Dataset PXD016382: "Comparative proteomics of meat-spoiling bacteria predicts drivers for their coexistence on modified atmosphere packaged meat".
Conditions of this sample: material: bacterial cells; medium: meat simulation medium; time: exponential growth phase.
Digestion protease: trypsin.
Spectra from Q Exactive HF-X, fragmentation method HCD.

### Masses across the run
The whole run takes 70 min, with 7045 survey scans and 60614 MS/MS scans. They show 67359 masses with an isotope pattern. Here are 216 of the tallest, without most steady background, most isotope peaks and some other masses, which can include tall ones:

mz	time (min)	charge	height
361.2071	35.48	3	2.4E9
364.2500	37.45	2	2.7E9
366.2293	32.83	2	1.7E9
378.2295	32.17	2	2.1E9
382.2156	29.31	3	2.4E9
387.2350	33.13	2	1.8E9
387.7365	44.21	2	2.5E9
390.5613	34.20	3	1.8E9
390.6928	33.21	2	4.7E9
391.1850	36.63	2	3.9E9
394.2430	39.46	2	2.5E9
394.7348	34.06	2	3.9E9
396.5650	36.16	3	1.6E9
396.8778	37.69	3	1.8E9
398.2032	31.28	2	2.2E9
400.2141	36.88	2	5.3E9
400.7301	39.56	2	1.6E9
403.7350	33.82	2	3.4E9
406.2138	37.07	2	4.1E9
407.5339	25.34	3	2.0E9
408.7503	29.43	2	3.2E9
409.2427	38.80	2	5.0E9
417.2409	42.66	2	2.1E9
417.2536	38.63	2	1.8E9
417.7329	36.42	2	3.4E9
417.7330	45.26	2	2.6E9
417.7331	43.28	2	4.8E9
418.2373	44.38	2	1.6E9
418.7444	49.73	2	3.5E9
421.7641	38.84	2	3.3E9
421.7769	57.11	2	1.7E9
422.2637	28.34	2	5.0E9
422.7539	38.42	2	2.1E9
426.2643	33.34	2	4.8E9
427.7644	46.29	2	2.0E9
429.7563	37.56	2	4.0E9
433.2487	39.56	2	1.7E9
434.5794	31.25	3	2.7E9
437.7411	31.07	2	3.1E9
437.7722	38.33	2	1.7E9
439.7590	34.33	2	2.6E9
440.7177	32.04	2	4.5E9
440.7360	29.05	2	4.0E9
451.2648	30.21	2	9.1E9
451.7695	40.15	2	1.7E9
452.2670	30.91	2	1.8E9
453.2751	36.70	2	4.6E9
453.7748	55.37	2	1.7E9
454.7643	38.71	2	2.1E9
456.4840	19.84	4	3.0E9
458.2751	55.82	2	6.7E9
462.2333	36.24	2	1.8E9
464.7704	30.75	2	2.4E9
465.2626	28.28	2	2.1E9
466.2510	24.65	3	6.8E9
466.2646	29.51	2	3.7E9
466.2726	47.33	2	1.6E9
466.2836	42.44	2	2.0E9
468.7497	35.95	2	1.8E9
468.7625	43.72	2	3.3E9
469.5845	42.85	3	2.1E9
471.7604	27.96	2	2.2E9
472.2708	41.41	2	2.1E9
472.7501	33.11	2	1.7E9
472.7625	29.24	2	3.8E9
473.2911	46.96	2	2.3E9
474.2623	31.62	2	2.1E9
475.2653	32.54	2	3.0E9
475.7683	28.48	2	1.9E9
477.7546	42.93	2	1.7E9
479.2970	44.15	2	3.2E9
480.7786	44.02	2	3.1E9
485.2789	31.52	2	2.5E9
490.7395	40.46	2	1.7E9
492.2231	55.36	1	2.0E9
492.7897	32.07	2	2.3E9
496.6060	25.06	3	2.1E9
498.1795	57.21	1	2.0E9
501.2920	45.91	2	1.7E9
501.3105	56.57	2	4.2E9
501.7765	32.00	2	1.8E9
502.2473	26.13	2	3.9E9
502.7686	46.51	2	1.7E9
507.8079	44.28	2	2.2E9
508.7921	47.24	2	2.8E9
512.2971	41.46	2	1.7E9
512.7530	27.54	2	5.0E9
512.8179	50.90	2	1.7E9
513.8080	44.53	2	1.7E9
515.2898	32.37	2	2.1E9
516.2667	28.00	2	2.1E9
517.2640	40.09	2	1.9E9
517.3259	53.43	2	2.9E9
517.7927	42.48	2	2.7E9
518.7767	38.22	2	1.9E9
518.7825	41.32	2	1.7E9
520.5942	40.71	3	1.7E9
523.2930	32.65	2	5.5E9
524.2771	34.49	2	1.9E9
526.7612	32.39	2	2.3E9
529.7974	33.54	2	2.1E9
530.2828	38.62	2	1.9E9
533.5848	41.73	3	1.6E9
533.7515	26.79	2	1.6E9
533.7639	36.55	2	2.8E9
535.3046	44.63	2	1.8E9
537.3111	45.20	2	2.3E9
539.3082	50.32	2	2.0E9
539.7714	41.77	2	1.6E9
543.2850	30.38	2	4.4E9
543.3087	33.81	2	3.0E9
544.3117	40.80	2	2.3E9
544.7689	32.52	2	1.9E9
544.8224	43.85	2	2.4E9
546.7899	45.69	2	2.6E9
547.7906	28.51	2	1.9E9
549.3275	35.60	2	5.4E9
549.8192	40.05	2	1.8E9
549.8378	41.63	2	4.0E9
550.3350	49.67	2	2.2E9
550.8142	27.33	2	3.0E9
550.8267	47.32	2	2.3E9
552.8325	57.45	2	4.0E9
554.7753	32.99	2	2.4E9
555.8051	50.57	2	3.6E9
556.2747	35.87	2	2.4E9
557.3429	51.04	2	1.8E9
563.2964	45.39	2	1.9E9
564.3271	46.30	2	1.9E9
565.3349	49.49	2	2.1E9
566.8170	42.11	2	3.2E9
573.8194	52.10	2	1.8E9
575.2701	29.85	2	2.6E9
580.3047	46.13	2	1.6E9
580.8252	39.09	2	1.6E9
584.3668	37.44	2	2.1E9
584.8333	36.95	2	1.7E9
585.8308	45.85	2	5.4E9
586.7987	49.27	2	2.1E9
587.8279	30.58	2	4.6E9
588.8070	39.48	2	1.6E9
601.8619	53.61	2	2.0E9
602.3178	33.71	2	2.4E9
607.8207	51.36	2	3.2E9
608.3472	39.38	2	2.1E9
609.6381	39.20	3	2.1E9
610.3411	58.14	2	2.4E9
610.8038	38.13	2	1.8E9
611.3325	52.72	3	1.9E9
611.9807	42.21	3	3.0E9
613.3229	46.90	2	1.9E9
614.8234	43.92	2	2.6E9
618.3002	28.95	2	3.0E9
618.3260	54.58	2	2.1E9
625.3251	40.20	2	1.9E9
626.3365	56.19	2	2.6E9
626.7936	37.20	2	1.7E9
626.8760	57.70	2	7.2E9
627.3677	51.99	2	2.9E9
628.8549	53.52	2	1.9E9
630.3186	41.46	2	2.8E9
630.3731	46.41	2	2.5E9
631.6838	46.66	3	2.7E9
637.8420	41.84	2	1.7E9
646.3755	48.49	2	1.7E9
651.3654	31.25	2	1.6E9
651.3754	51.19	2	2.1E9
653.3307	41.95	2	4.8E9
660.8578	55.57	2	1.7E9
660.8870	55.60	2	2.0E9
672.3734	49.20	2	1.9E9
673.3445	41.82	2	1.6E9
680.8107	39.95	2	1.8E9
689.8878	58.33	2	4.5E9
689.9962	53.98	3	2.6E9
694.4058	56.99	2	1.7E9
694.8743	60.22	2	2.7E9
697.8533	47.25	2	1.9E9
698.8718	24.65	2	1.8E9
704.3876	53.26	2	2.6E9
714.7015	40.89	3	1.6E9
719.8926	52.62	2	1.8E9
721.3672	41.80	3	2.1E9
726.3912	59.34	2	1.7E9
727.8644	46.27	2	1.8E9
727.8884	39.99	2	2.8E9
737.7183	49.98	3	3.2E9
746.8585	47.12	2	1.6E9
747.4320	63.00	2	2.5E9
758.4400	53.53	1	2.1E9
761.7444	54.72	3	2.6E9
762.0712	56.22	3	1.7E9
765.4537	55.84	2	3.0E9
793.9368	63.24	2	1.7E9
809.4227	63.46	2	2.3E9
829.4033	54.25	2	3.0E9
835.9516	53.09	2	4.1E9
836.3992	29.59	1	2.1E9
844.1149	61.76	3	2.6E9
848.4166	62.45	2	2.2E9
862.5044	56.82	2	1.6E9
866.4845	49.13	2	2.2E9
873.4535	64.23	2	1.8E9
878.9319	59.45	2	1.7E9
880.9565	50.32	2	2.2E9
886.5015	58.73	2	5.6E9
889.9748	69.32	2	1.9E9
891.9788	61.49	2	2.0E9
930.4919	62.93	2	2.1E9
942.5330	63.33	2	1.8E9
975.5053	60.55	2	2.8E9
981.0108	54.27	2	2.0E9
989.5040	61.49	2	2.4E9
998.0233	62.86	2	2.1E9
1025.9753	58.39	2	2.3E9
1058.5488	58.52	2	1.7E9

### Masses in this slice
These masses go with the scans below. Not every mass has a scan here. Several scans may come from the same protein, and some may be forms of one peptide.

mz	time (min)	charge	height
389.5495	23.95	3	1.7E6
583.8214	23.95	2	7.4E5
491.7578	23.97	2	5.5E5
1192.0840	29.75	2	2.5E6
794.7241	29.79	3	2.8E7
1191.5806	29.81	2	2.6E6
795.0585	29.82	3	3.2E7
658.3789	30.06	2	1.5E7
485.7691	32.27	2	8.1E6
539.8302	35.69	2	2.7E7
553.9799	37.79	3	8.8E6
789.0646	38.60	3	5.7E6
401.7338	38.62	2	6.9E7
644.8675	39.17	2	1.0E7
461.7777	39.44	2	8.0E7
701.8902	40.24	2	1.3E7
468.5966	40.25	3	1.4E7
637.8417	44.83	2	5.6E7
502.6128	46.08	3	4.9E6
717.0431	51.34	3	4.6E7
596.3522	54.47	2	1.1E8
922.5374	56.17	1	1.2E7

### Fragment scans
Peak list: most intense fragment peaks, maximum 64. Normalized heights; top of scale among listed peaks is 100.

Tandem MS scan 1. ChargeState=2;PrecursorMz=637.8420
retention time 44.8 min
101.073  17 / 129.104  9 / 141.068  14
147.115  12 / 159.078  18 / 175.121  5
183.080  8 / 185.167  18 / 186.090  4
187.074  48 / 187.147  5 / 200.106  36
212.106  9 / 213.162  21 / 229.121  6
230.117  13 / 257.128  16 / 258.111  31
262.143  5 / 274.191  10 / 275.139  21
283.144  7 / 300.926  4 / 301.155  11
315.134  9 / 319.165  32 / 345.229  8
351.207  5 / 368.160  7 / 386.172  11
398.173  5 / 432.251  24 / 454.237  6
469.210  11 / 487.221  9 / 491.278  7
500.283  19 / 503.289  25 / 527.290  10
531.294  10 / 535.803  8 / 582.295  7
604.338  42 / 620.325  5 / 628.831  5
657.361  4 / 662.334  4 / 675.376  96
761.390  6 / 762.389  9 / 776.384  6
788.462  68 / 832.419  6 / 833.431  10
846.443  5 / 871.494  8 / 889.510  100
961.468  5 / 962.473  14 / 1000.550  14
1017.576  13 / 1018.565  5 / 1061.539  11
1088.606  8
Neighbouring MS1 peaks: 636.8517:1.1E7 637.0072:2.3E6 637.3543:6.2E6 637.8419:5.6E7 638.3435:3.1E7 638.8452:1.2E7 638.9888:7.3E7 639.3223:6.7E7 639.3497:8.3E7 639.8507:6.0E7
Identified fragments: 147.115 y1, 262.143 y2, 319.165 y3, 432.251 y4, 503.289 y5, 604.338 y6, 675.376 y7, 788.462 y8, 889.510 y9, 1017.576 y10, 1088.606 y11, 187.074 b2, 258.111 b3, 386.172 b4, 487.221 b5, 129.104 y1-H2O, 301.155 y3-H2O, 657.361 y7-H2O, 871.494 y9-H2O, 1000.550 y10-NH3, 500.283 y10-H2O^2+, 535.803 y11-H2O^2+, 368.160 b4-H2O, 469.210 b5-H2O, 582.295 b6-H2O, 159.078 a2, 230.117 a3, 628.831 parent-H2O^2+, 200.106 internal AQ, 315.134 internal DAQ, 101.073 Q immonium
ID: ADAQTLATALGDK
Probability correct: 99%

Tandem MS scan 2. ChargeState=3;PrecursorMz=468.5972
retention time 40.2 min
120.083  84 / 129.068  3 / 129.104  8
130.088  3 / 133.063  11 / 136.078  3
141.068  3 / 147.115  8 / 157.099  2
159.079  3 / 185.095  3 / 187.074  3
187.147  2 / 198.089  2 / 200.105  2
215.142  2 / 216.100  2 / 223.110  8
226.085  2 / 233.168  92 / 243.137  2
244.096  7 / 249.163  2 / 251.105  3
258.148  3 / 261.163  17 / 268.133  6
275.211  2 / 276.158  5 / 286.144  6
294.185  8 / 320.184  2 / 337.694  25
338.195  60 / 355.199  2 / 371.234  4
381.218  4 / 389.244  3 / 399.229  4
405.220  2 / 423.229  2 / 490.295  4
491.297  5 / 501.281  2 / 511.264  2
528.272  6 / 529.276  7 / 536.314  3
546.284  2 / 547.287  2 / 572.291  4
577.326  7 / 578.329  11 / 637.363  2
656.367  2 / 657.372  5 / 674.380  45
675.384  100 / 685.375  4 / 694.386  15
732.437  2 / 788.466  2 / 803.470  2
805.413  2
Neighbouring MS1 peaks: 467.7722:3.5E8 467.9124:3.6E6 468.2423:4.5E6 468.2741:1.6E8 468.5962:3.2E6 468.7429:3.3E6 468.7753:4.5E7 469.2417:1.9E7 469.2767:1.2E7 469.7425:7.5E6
Identified fragments: 147.115 y1, 275.211 y2, 732.437 y7, 803.470 y8, 187.074 b2, 129.104 y1-H2O, 130.088 y1-NH3, 657.372 y13-H2O^2+, 159.079 a2
ID: ADAQTLATALGDKK as its M+1 isotope
Probability correct: 40%
Other candidates: something else - 60%

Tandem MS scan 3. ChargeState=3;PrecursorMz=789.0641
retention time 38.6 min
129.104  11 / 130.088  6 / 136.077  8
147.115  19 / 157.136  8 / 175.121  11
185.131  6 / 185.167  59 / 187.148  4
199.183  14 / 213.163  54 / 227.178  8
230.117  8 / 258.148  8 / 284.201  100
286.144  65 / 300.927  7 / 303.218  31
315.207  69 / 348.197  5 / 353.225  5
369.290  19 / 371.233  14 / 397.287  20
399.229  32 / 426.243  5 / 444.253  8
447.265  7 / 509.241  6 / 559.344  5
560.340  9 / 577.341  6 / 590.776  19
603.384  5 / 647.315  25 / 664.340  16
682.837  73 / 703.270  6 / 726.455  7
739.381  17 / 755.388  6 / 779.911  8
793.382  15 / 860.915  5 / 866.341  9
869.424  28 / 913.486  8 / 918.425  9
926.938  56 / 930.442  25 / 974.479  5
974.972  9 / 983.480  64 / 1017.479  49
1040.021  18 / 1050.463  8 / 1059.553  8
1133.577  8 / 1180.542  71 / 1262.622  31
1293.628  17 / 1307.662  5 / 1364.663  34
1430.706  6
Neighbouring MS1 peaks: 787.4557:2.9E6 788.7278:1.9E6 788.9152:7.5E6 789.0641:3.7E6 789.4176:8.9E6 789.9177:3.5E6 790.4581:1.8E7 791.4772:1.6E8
Identified fragments: none
ID: unknown

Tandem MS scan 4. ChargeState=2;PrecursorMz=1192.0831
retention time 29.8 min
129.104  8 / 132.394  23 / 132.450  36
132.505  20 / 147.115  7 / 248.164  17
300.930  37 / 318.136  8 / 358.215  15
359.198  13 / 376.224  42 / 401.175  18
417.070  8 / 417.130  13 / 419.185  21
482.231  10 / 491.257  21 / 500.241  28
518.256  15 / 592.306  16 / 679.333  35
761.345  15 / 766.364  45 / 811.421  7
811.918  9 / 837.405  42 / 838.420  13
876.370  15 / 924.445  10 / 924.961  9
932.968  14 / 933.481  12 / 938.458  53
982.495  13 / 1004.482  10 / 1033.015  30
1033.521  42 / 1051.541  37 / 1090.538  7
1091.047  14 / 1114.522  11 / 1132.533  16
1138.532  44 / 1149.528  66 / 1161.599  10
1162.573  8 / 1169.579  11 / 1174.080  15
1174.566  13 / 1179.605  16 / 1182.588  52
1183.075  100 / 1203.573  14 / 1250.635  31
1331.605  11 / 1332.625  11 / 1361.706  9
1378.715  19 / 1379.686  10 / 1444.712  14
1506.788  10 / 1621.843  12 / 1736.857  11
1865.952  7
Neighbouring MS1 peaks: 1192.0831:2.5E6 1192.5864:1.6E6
Identified fragments: 147.115 y1, 248.164 y2, 376.224 y3, 491.257 y4, 592.306 y5, 679.333 y6, 766.364 y7, 837.405 y8, 938.458 y9, 1051.541 y10, 1179.605 y11, 1250.635 y12, 1378.715 y13, 1506.788 y14, 1621.843 y15, 811.421 y15^2+, 1736.857 y16, 932.968 y17^2+, 982.495 y18^2+, 1033.015 y19^2+, 1090.538 y20^2+, 318.136 b3, 419.185 b4, 518.256 b5, 761.345 b7, 876.370 b8, 1004.482 b9, 1132.533 b10, 1203.573 b11, 1331.605 b12, 1444.712 b13, 129.104 y1-H2O, 358.215 y3-H2O, 359.198 y3-NH3, 1033.521 y10-H2O, 1161.599 y11-H2O, 1162.573 y11-NH3, 924.445 y17-NH3^2+, 401.175 b4-H2O, 500.241 b5-H2O, 1114.522 b10-H2O, 1182.588 parent-H2O^2+, 1183.075 parent-NH3^2+, 811.918 y15^2+ isotope, 1091.047 y20^2+ isotope
ID: TTDTVQDDKQAQLTASSTDQTK as its M+1 isotope
Probability correct: 99%

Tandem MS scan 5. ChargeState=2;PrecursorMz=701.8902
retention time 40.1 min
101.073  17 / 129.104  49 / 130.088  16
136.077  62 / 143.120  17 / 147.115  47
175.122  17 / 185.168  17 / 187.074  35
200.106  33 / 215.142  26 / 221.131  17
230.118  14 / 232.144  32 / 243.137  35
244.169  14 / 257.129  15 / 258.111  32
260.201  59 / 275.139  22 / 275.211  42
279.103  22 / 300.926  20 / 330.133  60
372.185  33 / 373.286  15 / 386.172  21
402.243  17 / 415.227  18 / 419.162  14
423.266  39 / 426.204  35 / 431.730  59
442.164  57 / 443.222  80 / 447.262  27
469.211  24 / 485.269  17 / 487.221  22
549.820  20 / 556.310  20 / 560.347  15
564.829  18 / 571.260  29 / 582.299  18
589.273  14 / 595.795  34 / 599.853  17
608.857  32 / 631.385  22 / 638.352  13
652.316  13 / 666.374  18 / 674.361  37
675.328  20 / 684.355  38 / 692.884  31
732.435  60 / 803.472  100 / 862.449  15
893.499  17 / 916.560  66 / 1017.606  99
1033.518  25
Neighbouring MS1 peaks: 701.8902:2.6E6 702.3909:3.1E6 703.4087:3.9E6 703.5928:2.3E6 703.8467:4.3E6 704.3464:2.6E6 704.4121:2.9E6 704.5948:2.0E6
Relative to scan 1, the neutral mass is about 128.10 Da heavier. Recurring here: scan 1's b2, b3, b4, b5 and y1. Moved by the same mass: scan 1's y3 to 447.262 (y4 here), y4 to 560.347 (y5 here), y5 to 631.385 (y6 here), y6 to 732.435 (y7 here), y7 to 803.472 (y8 here).
Identified fragments: 147.115 y1, 275.211 y2, 447.262 y4, 560.347 y5, 631.385 y6, 732.435 y7, 803.472 y8, 402.243 y8^2+, 916.560 y9, 1017.606 y10, 608.857 y12^2+, 666.374 y13^2+, 187.074 b2, 258.111 b3, 386.172 b4, 487.221 b5, 129.104 y1-H2O, 130.088 y1-NH3, 564.829 y11-NH3^2+, 599.853 y12-H2O^2+, 469.211 b5-H2O, 582.299 b6-H2O, 230.118 a3, 692.884 parent-H2O^2+, 101.073 Q immonium
ID: ADAQTLATALGDKK
Probability correct: 99%

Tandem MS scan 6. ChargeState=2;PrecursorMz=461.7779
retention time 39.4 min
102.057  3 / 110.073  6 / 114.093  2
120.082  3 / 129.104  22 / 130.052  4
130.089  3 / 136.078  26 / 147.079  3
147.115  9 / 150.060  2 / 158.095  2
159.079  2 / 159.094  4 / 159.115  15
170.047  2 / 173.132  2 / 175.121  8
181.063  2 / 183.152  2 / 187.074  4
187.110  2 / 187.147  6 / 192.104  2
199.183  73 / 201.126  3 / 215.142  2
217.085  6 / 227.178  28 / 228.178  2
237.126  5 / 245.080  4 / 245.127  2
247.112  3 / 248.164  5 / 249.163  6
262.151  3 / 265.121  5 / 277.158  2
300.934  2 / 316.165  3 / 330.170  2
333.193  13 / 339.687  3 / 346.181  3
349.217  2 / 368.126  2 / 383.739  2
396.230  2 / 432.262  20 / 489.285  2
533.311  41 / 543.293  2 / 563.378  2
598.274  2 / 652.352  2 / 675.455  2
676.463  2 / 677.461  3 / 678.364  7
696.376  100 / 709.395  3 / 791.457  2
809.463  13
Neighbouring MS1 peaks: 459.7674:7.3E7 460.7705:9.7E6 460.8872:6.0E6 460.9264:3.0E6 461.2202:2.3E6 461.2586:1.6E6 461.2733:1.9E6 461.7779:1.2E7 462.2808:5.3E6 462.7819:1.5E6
Identified fragments: 175.121 y1, 262.151 y2, 333.193 y3, 432.262 y4, 533.311 y5, 696.376 y6, 809.463 y7, 227.178 b2, 158.095 y1-NH3, 245.127 y2-NH3, 316.165 y3-NH3, 678.364 y6-H2O, 339.687 y6-H2O^2+, 791.457 y7-H2O, 396.230 y7-H2O^2+, 199.183 a2, 159.079 internal AS, 173.132 internal TV-CO, 201.126 internal TV, 237.126 internal YT-CO, 247.112 internal YT-H2O, 249.163 internal LY-CO, 265.121 internal YT, 277.158 internal LY, 136.078 Y immonium
ID: LLYTVASR
Probability correct: 99%

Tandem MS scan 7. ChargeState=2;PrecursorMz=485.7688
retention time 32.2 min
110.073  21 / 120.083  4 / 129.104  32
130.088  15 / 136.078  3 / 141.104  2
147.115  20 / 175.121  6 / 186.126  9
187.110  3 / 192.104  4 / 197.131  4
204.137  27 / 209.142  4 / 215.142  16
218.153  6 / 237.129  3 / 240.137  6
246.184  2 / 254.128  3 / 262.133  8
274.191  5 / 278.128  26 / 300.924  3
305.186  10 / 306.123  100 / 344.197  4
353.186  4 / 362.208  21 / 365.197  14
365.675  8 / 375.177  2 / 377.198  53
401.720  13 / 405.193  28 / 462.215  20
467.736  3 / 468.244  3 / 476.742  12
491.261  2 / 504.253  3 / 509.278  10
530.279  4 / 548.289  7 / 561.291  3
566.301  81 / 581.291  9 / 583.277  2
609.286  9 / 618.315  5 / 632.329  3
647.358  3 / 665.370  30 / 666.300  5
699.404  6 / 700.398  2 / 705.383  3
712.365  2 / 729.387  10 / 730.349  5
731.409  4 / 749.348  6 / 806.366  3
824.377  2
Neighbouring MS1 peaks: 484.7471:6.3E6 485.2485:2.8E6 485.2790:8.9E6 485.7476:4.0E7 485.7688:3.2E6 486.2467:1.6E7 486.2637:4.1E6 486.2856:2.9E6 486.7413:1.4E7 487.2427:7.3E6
Identified fragments: 147.115 y1, 218.153 y2, 618.315 y6, 731.409 y7, 240.137 b2, 468.244 b4, 583.277 b5, 377.198 b7^2+, 129.104 y1-H2O, 130.088 y1-NH3
ID: (pyro)-QKLDDAVAK
Probability correct: 90%

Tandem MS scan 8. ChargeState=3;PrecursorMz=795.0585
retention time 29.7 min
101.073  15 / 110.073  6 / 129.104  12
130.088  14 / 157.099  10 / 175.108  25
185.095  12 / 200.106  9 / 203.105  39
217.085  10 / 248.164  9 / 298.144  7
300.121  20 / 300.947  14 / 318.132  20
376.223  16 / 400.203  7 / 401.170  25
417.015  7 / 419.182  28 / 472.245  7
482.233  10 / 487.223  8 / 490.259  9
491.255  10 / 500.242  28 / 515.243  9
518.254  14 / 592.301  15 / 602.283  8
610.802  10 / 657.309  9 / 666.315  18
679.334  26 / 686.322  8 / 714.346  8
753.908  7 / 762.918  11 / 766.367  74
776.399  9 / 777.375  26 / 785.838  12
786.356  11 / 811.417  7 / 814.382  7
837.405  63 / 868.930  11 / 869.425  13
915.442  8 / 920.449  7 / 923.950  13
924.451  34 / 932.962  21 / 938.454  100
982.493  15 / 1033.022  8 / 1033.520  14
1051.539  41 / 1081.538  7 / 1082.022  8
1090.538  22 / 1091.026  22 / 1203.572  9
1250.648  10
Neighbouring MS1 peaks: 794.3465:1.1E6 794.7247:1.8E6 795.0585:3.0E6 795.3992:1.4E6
Identified fragments: 248.164 y2, 376.223 y3, 491.255 y4, 592.301 y5, 679.334 y6, 766.367 y7, 837.405 y8, 938.454 y9, 1051.539 y10, 1250.648 y12, 753.908 y14^2+, 811.417 y15^2+, 868.930 y16^2+, 932.962 y17^2+, 982.493 y18^2+, 1033.022 y19^2+, 1090.538 y20^2+, 203.105 b2, 318.132 b3, 419.182 b4, 518.254 b5, 1203.572 b11, 602.283 b11^2+, 666.315 b12^2+, 129.104 y1-H2O, 130.088 y1-NH3, 920.449 y9-H2O, 1033.520 y10-H2O, 923.950 y17-H2O^2+, 924.451 y17-NH3^2+, 1081.538 y20-H2O^2+, 1082.022 y20-NH3^2+, 185.095 b2-H2O, 300.121 b3-H2O, 401.170 b4-H2O, 500.242 b5-H2O, 657.309 b12-H2O^2+, 714.346 b13-NH3^2+, 175.108 a2, 490.259 a5, 200.106 internal QA, 217.085 internal TD, 487.223 internal QDDK, 101.073 Q immonium, 869.425 y16^2+ isotope
ID: TTDTVQDDKQAQLTASSTDQTK as its M+1 isotope
Probability correct: 99%

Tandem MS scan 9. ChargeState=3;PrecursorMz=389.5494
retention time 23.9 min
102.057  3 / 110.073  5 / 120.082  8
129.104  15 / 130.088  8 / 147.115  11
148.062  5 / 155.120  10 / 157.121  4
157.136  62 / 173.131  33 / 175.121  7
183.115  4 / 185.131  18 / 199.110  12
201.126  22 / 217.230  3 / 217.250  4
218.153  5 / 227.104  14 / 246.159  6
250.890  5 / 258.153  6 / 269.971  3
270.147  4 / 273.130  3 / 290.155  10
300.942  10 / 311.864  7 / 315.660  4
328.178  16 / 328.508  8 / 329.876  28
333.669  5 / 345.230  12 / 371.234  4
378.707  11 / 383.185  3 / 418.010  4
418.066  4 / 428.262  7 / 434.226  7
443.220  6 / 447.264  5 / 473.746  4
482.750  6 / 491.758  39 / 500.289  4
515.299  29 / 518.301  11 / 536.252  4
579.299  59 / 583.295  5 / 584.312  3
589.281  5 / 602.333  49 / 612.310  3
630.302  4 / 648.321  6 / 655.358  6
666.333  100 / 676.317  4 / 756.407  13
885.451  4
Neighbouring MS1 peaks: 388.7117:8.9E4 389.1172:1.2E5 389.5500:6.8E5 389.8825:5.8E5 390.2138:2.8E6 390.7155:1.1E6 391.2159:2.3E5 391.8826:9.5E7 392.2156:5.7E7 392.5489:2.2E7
Identified fragments: 147.115 y1, 218.153 y2, 447.264 y4, 518.301 y5, 655.358 y6, 328.178 y6^2+, 756.407 y7, 378.707 y7^2+, 885.451 y8, 491.758 y9^2+, 185.131 b2, 129.104 y1-H2O, 130.088 y1-NH3, 201.126 y2-NH3, 500.289 y5-H2O, 434.226 y8-H2O^2+, 482.750 y9-H2O^2+, 157.136 a2, 536.252 internal PETHA, 102.057 E immonium, 110.073 H immonium
ID: ALPETHATQAK
Probability correct: 99%

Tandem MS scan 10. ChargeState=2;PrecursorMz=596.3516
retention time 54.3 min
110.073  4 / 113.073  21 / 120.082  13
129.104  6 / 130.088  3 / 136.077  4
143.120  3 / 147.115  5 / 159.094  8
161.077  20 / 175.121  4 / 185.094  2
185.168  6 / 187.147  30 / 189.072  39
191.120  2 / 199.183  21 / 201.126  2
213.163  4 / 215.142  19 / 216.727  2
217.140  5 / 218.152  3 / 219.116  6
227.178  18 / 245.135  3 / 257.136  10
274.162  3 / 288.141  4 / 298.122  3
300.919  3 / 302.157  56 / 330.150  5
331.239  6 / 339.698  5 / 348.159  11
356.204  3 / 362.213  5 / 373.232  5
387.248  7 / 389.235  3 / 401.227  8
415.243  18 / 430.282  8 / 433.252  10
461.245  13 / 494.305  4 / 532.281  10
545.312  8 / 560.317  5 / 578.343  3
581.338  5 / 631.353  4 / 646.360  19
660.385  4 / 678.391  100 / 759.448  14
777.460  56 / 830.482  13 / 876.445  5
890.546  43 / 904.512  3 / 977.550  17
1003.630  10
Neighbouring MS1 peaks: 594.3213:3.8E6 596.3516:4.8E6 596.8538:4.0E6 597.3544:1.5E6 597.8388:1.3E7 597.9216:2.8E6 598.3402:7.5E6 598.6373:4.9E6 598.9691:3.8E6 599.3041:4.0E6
Identified fragments: 147.115 y1, 218.152 y2, 331.239 y3, 494.305 y4, 581.338 y5, 678.391 y6, 339.698 y6^2+, 777.460 y7, 389.235 y7^2+, 890.546 y8, 1003.630 y9, 189.072 b2, 302.157 b3, 415.243 b4, 129.104 y1-H2O, 130.088 y1-NH3, 201.126 y2-NH3, 660.385 y6-H2O, 759.448 y7-H2O, 161.077 a2, 274.162 a3, 387.248 a4, 185.094 internal PS, 185.168 internal IV-CO, 199.183 internal II-CO, 213.163 internal IV, 217.140 internal MI-CO, 227.178 internal II, 245.135 internal MI, 330.150 internal PSY-H2O, 348.159 internal PSY, 461.245 internal PSYL, 532.281 internal PSYLA, 136.077 Y immonium
ID: GMIIVPSYLAK
Probability correct: 99%

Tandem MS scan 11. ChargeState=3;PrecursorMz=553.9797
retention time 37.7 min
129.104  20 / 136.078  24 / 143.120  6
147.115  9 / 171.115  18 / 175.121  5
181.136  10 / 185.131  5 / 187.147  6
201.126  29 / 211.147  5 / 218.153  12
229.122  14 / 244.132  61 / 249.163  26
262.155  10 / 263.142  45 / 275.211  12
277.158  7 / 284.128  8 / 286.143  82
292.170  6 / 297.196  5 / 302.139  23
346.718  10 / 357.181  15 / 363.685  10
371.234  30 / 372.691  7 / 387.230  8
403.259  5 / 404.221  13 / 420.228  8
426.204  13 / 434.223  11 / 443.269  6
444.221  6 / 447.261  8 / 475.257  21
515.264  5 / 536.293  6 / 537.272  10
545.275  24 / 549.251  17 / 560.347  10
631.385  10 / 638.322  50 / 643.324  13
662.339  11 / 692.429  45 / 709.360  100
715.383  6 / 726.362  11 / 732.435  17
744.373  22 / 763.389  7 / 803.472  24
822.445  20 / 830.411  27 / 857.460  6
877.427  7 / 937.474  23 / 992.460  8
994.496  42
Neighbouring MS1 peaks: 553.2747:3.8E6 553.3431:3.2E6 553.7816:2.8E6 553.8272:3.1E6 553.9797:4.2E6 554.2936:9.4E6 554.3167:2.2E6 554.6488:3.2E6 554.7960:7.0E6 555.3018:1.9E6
Compared with scan 5, the neutral mass is about 257.15 Da heavier. Recurring here: scan 5's y1, y2, y4, y5, y6, y7 and y8. Moved by the same mass: scan 5's b2 to 444.221 (b4 here), b3 to 515.264 (b5 here), b4 to 643.324 (b6 here), b5 to 744.373 (b7 here).
Identified fragments: 147.115 y1, 275.211 y2, 447.261 y4, 560.347 y5, 631.385 y6, 732.435 y7, 803.472 y8, 444.221 b4, 515.264 b5, 643.324 b6, 744.373 b7, 372.691 b7^2+, 857.460 b8, 129.104 y1-H2O, 726.362 b7-H2O, 363.685 b7-H2O^2+, 420.228 b8-H2O^2+
ID: TRADAQTLATALGDKK
Probability correct: 99%
Another precursor seems to contribute: LGDIAYAGEAK, 2+, precursor 554.30. Ions: 171.115 b2, 218.153 y2, 286.143 b3, 404.221 y4, 475.257 y5, 638.322 y6, 709.360 y7, 822.445 y8, 937.474 y9, 994.496 y10

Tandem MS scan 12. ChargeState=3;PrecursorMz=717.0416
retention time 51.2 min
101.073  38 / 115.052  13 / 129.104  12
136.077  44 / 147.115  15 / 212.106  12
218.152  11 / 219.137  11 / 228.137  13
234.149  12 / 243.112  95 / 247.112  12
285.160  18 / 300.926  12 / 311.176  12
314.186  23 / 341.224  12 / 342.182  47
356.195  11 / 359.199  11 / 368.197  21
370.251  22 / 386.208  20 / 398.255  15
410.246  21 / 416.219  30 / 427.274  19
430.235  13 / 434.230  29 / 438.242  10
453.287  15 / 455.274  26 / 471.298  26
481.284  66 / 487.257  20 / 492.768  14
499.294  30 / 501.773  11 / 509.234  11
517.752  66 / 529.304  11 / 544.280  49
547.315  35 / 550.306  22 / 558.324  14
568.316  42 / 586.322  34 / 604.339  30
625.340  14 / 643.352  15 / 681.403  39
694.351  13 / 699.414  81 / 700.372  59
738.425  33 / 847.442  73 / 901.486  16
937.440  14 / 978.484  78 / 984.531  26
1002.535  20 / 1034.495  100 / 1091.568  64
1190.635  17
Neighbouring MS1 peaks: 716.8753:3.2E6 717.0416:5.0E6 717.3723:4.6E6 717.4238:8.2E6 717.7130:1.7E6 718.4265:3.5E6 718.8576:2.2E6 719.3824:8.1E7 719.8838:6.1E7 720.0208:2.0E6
Identified fragments: 147.115 y1, 234.149 y2, 694.351 y6, 937.440 y8, 1034.495 y9, 517.752 y9^2+, 625.340 b6, 738.425 b7, 901.486 b8, 1002.535 b9, 501.773 b9^2+, 129.104 y1-H2O, 509.234 b5-NH3, 984.531 b9-H2O, 492.768 b9-H2O^2+, 314.186 internal GQK, 453.287 internal QKPV, 101.073 Q immonium, 136.077 Y immonium
ID: DGQKPVLYTLPNESEMLSK
Probability correct: 99%
Another precursor seems to contribute: GGQVLMFGVGGPDAK, 2+, precursor 716.88. Ions: 115.052 b2, 218.152 y2, 243.112 b3, 342.182 b4, 430.235 y4, 487.257 y5, 544.280 y6, 643.352 y7, 700.372 y8, 847.442 y9, 978.484 y10, 1091.568 y11, 1190.635 y12

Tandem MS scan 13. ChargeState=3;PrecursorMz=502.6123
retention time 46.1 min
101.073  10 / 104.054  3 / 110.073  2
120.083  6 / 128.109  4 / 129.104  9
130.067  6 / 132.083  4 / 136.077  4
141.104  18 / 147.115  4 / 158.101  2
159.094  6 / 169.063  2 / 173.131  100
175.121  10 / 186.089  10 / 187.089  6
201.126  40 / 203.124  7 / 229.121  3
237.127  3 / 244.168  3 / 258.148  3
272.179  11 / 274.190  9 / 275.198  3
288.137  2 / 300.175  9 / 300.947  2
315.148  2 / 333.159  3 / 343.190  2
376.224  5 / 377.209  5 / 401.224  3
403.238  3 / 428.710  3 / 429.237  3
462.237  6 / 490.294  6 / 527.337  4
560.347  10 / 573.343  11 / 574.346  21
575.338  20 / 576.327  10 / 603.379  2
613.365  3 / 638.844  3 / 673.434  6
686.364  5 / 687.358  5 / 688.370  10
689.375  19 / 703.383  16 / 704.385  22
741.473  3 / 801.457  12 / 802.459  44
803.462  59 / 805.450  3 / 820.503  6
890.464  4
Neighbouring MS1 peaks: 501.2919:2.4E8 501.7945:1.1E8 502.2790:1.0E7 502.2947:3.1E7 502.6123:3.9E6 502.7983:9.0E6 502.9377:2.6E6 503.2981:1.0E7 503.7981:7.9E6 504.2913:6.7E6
Identified fragments: none
ID: unassigned

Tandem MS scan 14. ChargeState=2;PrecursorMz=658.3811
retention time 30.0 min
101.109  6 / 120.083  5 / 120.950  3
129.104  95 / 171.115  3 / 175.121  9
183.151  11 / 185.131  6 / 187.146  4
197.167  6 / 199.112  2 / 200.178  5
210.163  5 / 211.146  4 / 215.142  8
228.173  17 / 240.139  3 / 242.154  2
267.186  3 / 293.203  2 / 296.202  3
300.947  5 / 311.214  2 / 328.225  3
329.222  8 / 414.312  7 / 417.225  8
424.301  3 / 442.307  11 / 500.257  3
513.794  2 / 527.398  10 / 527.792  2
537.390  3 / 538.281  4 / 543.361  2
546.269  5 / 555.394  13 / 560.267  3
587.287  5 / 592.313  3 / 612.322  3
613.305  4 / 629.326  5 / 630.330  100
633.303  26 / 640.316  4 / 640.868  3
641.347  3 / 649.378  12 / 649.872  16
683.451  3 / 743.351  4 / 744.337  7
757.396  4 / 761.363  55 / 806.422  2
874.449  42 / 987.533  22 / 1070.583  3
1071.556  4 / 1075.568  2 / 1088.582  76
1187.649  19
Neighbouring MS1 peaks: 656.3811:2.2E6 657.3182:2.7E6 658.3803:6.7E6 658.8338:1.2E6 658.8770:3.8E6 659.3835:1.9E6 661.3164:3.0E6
Identified fragments: 175.121 y1, 417.225 y3, 546.269 y4, 633.303 y5, 761.363 y6, 874.449 y7, 987.533 y8, 1088.582 y9, 1187.649 y10, 228.173 b2, 329.222 b3, 442.307 b4, 555.394 b5, 683.451 b6, 743.351 y6-H2O, 744.337 y6-NH3, 1071.556 y9-NH3, 210.163 b2-H2O, 211.146 b2-NH3, 311.214 b3-H2O, 424.301 b4-H2O, 101.109 a1, 200.178 a2, 414.312 a4, 527.398 a5, 649.378 parent-H2O^2+, 187.146 internal TL-CO, 215.142 internal TL, 242.154 internal IQ, 328.225 internal TLI
ID: KVTLIQSENQR
Probability correct: 99%

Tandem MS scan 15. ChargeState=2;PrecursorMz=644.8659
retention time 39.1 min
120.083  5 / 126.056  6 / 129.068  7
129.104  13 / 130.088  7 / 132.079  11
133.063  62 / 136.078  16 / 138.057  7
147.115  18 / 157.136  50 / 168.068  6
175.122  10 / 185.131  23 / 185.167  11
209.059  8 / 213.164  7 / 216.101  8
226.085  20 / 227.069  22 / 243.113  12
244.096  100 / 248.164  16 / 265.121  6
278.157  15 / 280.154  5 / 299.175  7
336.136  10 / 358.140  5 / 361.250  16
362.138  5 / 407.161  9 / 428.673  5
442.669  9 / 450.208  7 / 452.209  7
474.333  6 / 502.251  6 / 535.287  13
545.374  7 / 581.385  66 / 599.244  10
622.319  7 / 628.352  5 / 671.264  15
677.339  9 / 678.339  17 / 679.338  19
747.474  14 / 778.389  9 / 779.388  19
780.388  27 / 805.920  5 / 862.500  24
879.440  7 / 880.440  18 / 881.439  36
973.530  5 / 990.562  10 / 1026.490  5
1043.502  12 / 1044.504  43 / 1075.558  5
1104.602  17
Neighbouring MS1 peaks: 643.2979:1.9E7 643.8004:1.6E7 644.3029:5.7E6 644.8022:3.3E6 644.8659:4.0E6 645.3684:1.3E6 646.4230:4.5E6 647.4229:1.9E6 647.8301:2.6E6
Identified fragments: 147.115 y1, 248.164 y2, 361.250 y3, 474.333 y4, 545.374 y5, 747.474 y7, 862.500 y8, 990.562 y9, 1104.602 y10, 185.131 b2, 299.175 b3, 129.104 y1-H2O, 130.088 y1-NH3, 973.530 y9-NH3, 157.136 a2, 358.140 internal NQD
ID: ALNQDTTAIITK
Probability correct: 50%
Other candidates: AINQDTTAIITK - 50%

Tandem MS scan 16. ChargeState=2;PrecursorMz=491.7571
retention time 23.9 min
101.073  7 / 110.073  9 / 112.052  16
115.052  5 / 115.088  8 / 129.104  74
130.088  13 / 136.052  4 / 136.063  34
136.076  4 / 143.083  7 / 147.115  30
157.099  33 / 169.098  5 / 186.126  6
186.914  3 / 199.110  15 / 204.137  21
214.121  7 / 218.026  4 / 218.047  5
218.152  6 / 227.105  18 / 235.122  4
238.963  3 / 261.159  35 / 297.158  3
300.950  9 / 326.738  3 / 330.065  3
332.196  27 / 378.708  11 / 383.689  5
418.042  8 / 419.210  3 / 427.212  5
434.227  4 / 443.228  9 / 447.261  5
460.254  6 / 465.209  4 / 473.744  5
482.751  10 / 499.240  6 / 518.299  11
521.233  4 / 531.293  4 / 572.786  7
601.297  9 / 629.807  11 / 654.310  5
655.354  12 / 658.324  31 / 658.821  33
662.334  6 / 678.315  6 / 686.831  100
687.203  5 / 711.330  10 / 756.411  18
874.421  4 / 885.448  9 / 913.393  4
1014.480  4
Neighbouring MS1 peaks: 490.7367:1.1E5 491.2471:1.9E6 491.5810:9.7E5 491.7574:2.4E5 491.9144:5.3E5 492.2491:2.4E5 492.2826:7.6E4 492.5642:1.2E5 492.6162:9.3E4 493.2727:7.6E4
Compared with scan 9, this peptide measures about 184.13 Da lighter. The two peak together, so the shorter may have broken off the longer in the ion source. Recurring here: scan 9's y1, y2, y4, y5, y6, y7, y7^2+ and y8.
Identified fragments: 147.115 y1, 218.152 y2, 447.261 y4, 518.299 y5, 655.354 y6, 756.411 y7, 378.708 y7^2+, 885.448 y8, 443.228 y8^2+, 227.105 b2, 465.209 b4, 129.104 y1-H2O, 130.088 y1-NH3, 434.227 y8-H2O^2+, 199.110 a2, 482.751 parent-H2O^2+, 101.073 Q immonium, 110.073 H immonium
ID: PETHATQAK
Probability correct: 99%

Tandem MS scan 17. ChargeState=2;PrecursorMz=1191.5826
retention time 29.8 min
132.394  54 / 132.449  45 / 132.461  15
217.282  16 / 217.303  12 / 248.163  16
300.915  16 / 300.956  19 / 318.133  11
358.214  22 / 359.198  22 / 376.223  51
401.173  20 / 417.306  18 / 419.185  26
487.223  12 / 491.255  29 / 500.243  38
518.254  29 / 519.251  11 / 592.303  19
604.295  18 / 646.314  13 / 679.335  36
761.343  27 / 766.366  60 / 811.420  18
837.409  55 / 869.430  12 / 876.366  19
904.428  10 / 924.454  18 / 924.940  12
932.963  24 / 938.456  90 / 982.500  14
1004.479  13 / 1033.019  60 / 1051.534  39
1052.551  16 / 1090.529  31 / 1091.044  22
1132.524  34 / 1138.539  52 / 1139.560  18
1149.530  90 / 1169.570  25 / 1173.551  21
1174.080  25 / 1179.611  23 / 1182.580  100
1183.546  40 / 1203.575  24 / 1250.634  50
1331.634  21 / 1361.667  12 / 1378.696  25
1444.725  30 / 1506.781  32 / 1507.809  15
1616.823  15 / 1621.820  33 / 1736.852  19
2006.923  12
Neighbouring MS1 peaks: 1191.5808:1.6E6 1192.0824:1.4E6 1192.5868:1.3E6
Identified fragments: 248.163 y2, 376.223 y3, 491.255 y4, 592.303 y5, 679.335 y6, 766.366 y7, 837.409 y8, 938.456 y9, 1051.534 y10, 1179.611 y11, 1250.634 y12, 1378.696 y13, 1506.781 y14, 1621.820 y15, 811.420 y15^2+, 1736.852 y16, 932.963 y17^2+, 982.500 y18^2+, 1033.019 y19^2+, 1090.529 y20^2+, 318.133 b3, 419.185 b4, 518.254 b5, 646.314 b6, 761.343 b7, 876.366 b8, 1004.479 b9, 1132.524 b10, 1203.575 b11, 1331.634 b12, 1444.725 b13, 1616.823 b15, 2006.923 b19, 358.214 y3-H2O, 359.198 y3-NH3, 1361.667 y13-NH3, 924.454 y17-NH3^2+, 401.173 b4-H2O, 500.243 b5-H2O, 1182.580 parent-H2O^2+, 487.223 internal QDDK
ID: TTDTVQDDKQAQLTASSTDQTK
Probability correct: 99%

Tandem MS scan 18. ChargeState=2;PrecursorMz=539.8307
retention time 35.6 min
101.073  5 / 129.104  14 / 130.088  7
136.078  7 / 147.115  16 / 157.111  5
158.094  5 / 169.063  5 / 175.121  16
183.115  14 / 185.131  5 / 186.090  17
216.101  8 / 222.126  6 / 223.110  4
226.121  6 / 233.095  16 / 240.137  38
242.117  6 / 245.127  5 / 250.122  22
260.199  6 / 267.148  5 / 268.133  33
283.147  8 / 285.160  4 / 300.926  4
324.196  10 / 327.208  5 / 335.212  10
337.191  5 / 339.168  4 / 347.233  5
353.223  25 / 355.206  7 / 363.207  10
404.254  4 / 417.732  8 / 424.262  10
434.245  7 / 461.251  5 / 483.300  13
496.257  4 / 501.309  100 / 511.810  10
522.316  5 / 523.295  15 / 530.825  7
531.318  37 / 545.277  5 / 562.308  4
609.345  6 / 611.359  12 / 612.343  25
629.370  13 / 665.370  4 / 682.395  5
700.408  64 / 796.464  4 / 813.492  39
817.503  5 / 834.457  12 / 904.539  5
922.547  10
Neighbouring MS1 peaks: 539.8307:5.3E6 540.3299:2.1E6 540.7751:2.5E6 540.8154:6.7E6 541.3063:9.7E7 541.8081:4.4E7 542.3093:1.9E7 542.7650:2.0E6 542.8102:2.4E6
Identified fragments: 175.121 y1, 922.547 y8, 817.503 b7, 904.539 b8, 157.111 y1-H2O, 158.094 y1-NH3, 245.127 y2-NH3, 530.825 parent-H2O^2+, 531.318 parent-NH3^2+, 136.078 Y immonium
ID: RLLYTVASR
Probability correct: 90%

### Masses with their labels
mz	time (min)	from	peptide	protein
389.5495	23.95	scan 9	ALPETHATQAK	uasX
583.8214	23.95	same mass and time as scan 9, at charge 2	ALPETHATQAK	uasX
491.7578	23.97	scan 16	PETHATQAK	uasX
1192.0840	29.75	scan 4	TTDTVQDDKQAQLTASSTDQTK as its M+1 isotope	uasX
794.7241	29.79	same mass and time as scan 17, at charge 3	TTDTVQDDKQAQLTASSTDQTK	uasX
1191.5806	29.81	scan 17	TTDTVQDDKQAQLTASSTDQTK	uasX
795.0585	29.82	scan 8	TTDTVQDDKQAQLTASSTDQTK as its M+1 isotope	uasX
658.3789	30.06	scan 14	KVTLIQSENQR	DNA 3'-5' helicase (A0A9Q3SV67)
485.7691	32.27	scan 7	(pyro)-QKLDDAVAK	uasX
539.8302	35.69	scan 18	RLLYTVASR	DNA 3'-5' helicase (A0A9Q3SV67)
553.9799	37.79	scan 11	TRADAQTLATALGDKK	DNA 3'-5' helicase (A0A9Q3SV67)
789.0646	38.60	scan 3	unknown	-
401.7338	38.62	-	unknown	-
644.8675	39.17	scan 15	ALNQDTTAIITK (I or L uncertain)	DNA 3'-5' helicase (A0A9Q3SV67)
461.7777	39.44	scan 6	LLYTVASR	DNA 3'-5' helicase (A0A9Q3SV67)
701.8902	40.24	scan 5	ADAQTLATALGDKK	DNA 3'-5' helicase (A0A9Q3SV67)
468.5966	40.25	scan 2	ADAQTLATALGDKK as its M+1 isotope (only a guess)	DNA 3'-5' helicase (A0A9Q3SV67), if the peptide is right
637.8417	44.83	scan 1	ADAQTLATALGDK	DNA 3'-5' helicase (A0A9Q3SV67)
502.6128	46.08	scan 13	unknown	-
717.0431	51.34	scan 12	DGQKPVLYTLPNESEMLSK	DNA 3'-5' helicase (A0A9Q3SV67)
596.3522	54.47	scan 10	GMIIVPSYLAK	DNA 3'-5' helicase (A0A9Q3SV67)
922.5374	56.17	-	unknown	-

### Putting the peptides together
- Scans 1, 5, 6, 10, 11, 12, 14, 15 and 18: 9 peptides of DNA 3'-5' helicase (C122C_0276, A0A9Q3SV67). These scans cover residues 649-667, 676-713, 717-727 and 751-759 of its 789 residues. Scan 2 may belong here too.
- Scans 4, 7, 8, 9, 16 and 17: 4 peptides of Serine-rich aggregation substance UasX (uasX, A0A9Q3SX09). These scans cover residues 50-71 and 319-338 of its 364 residues.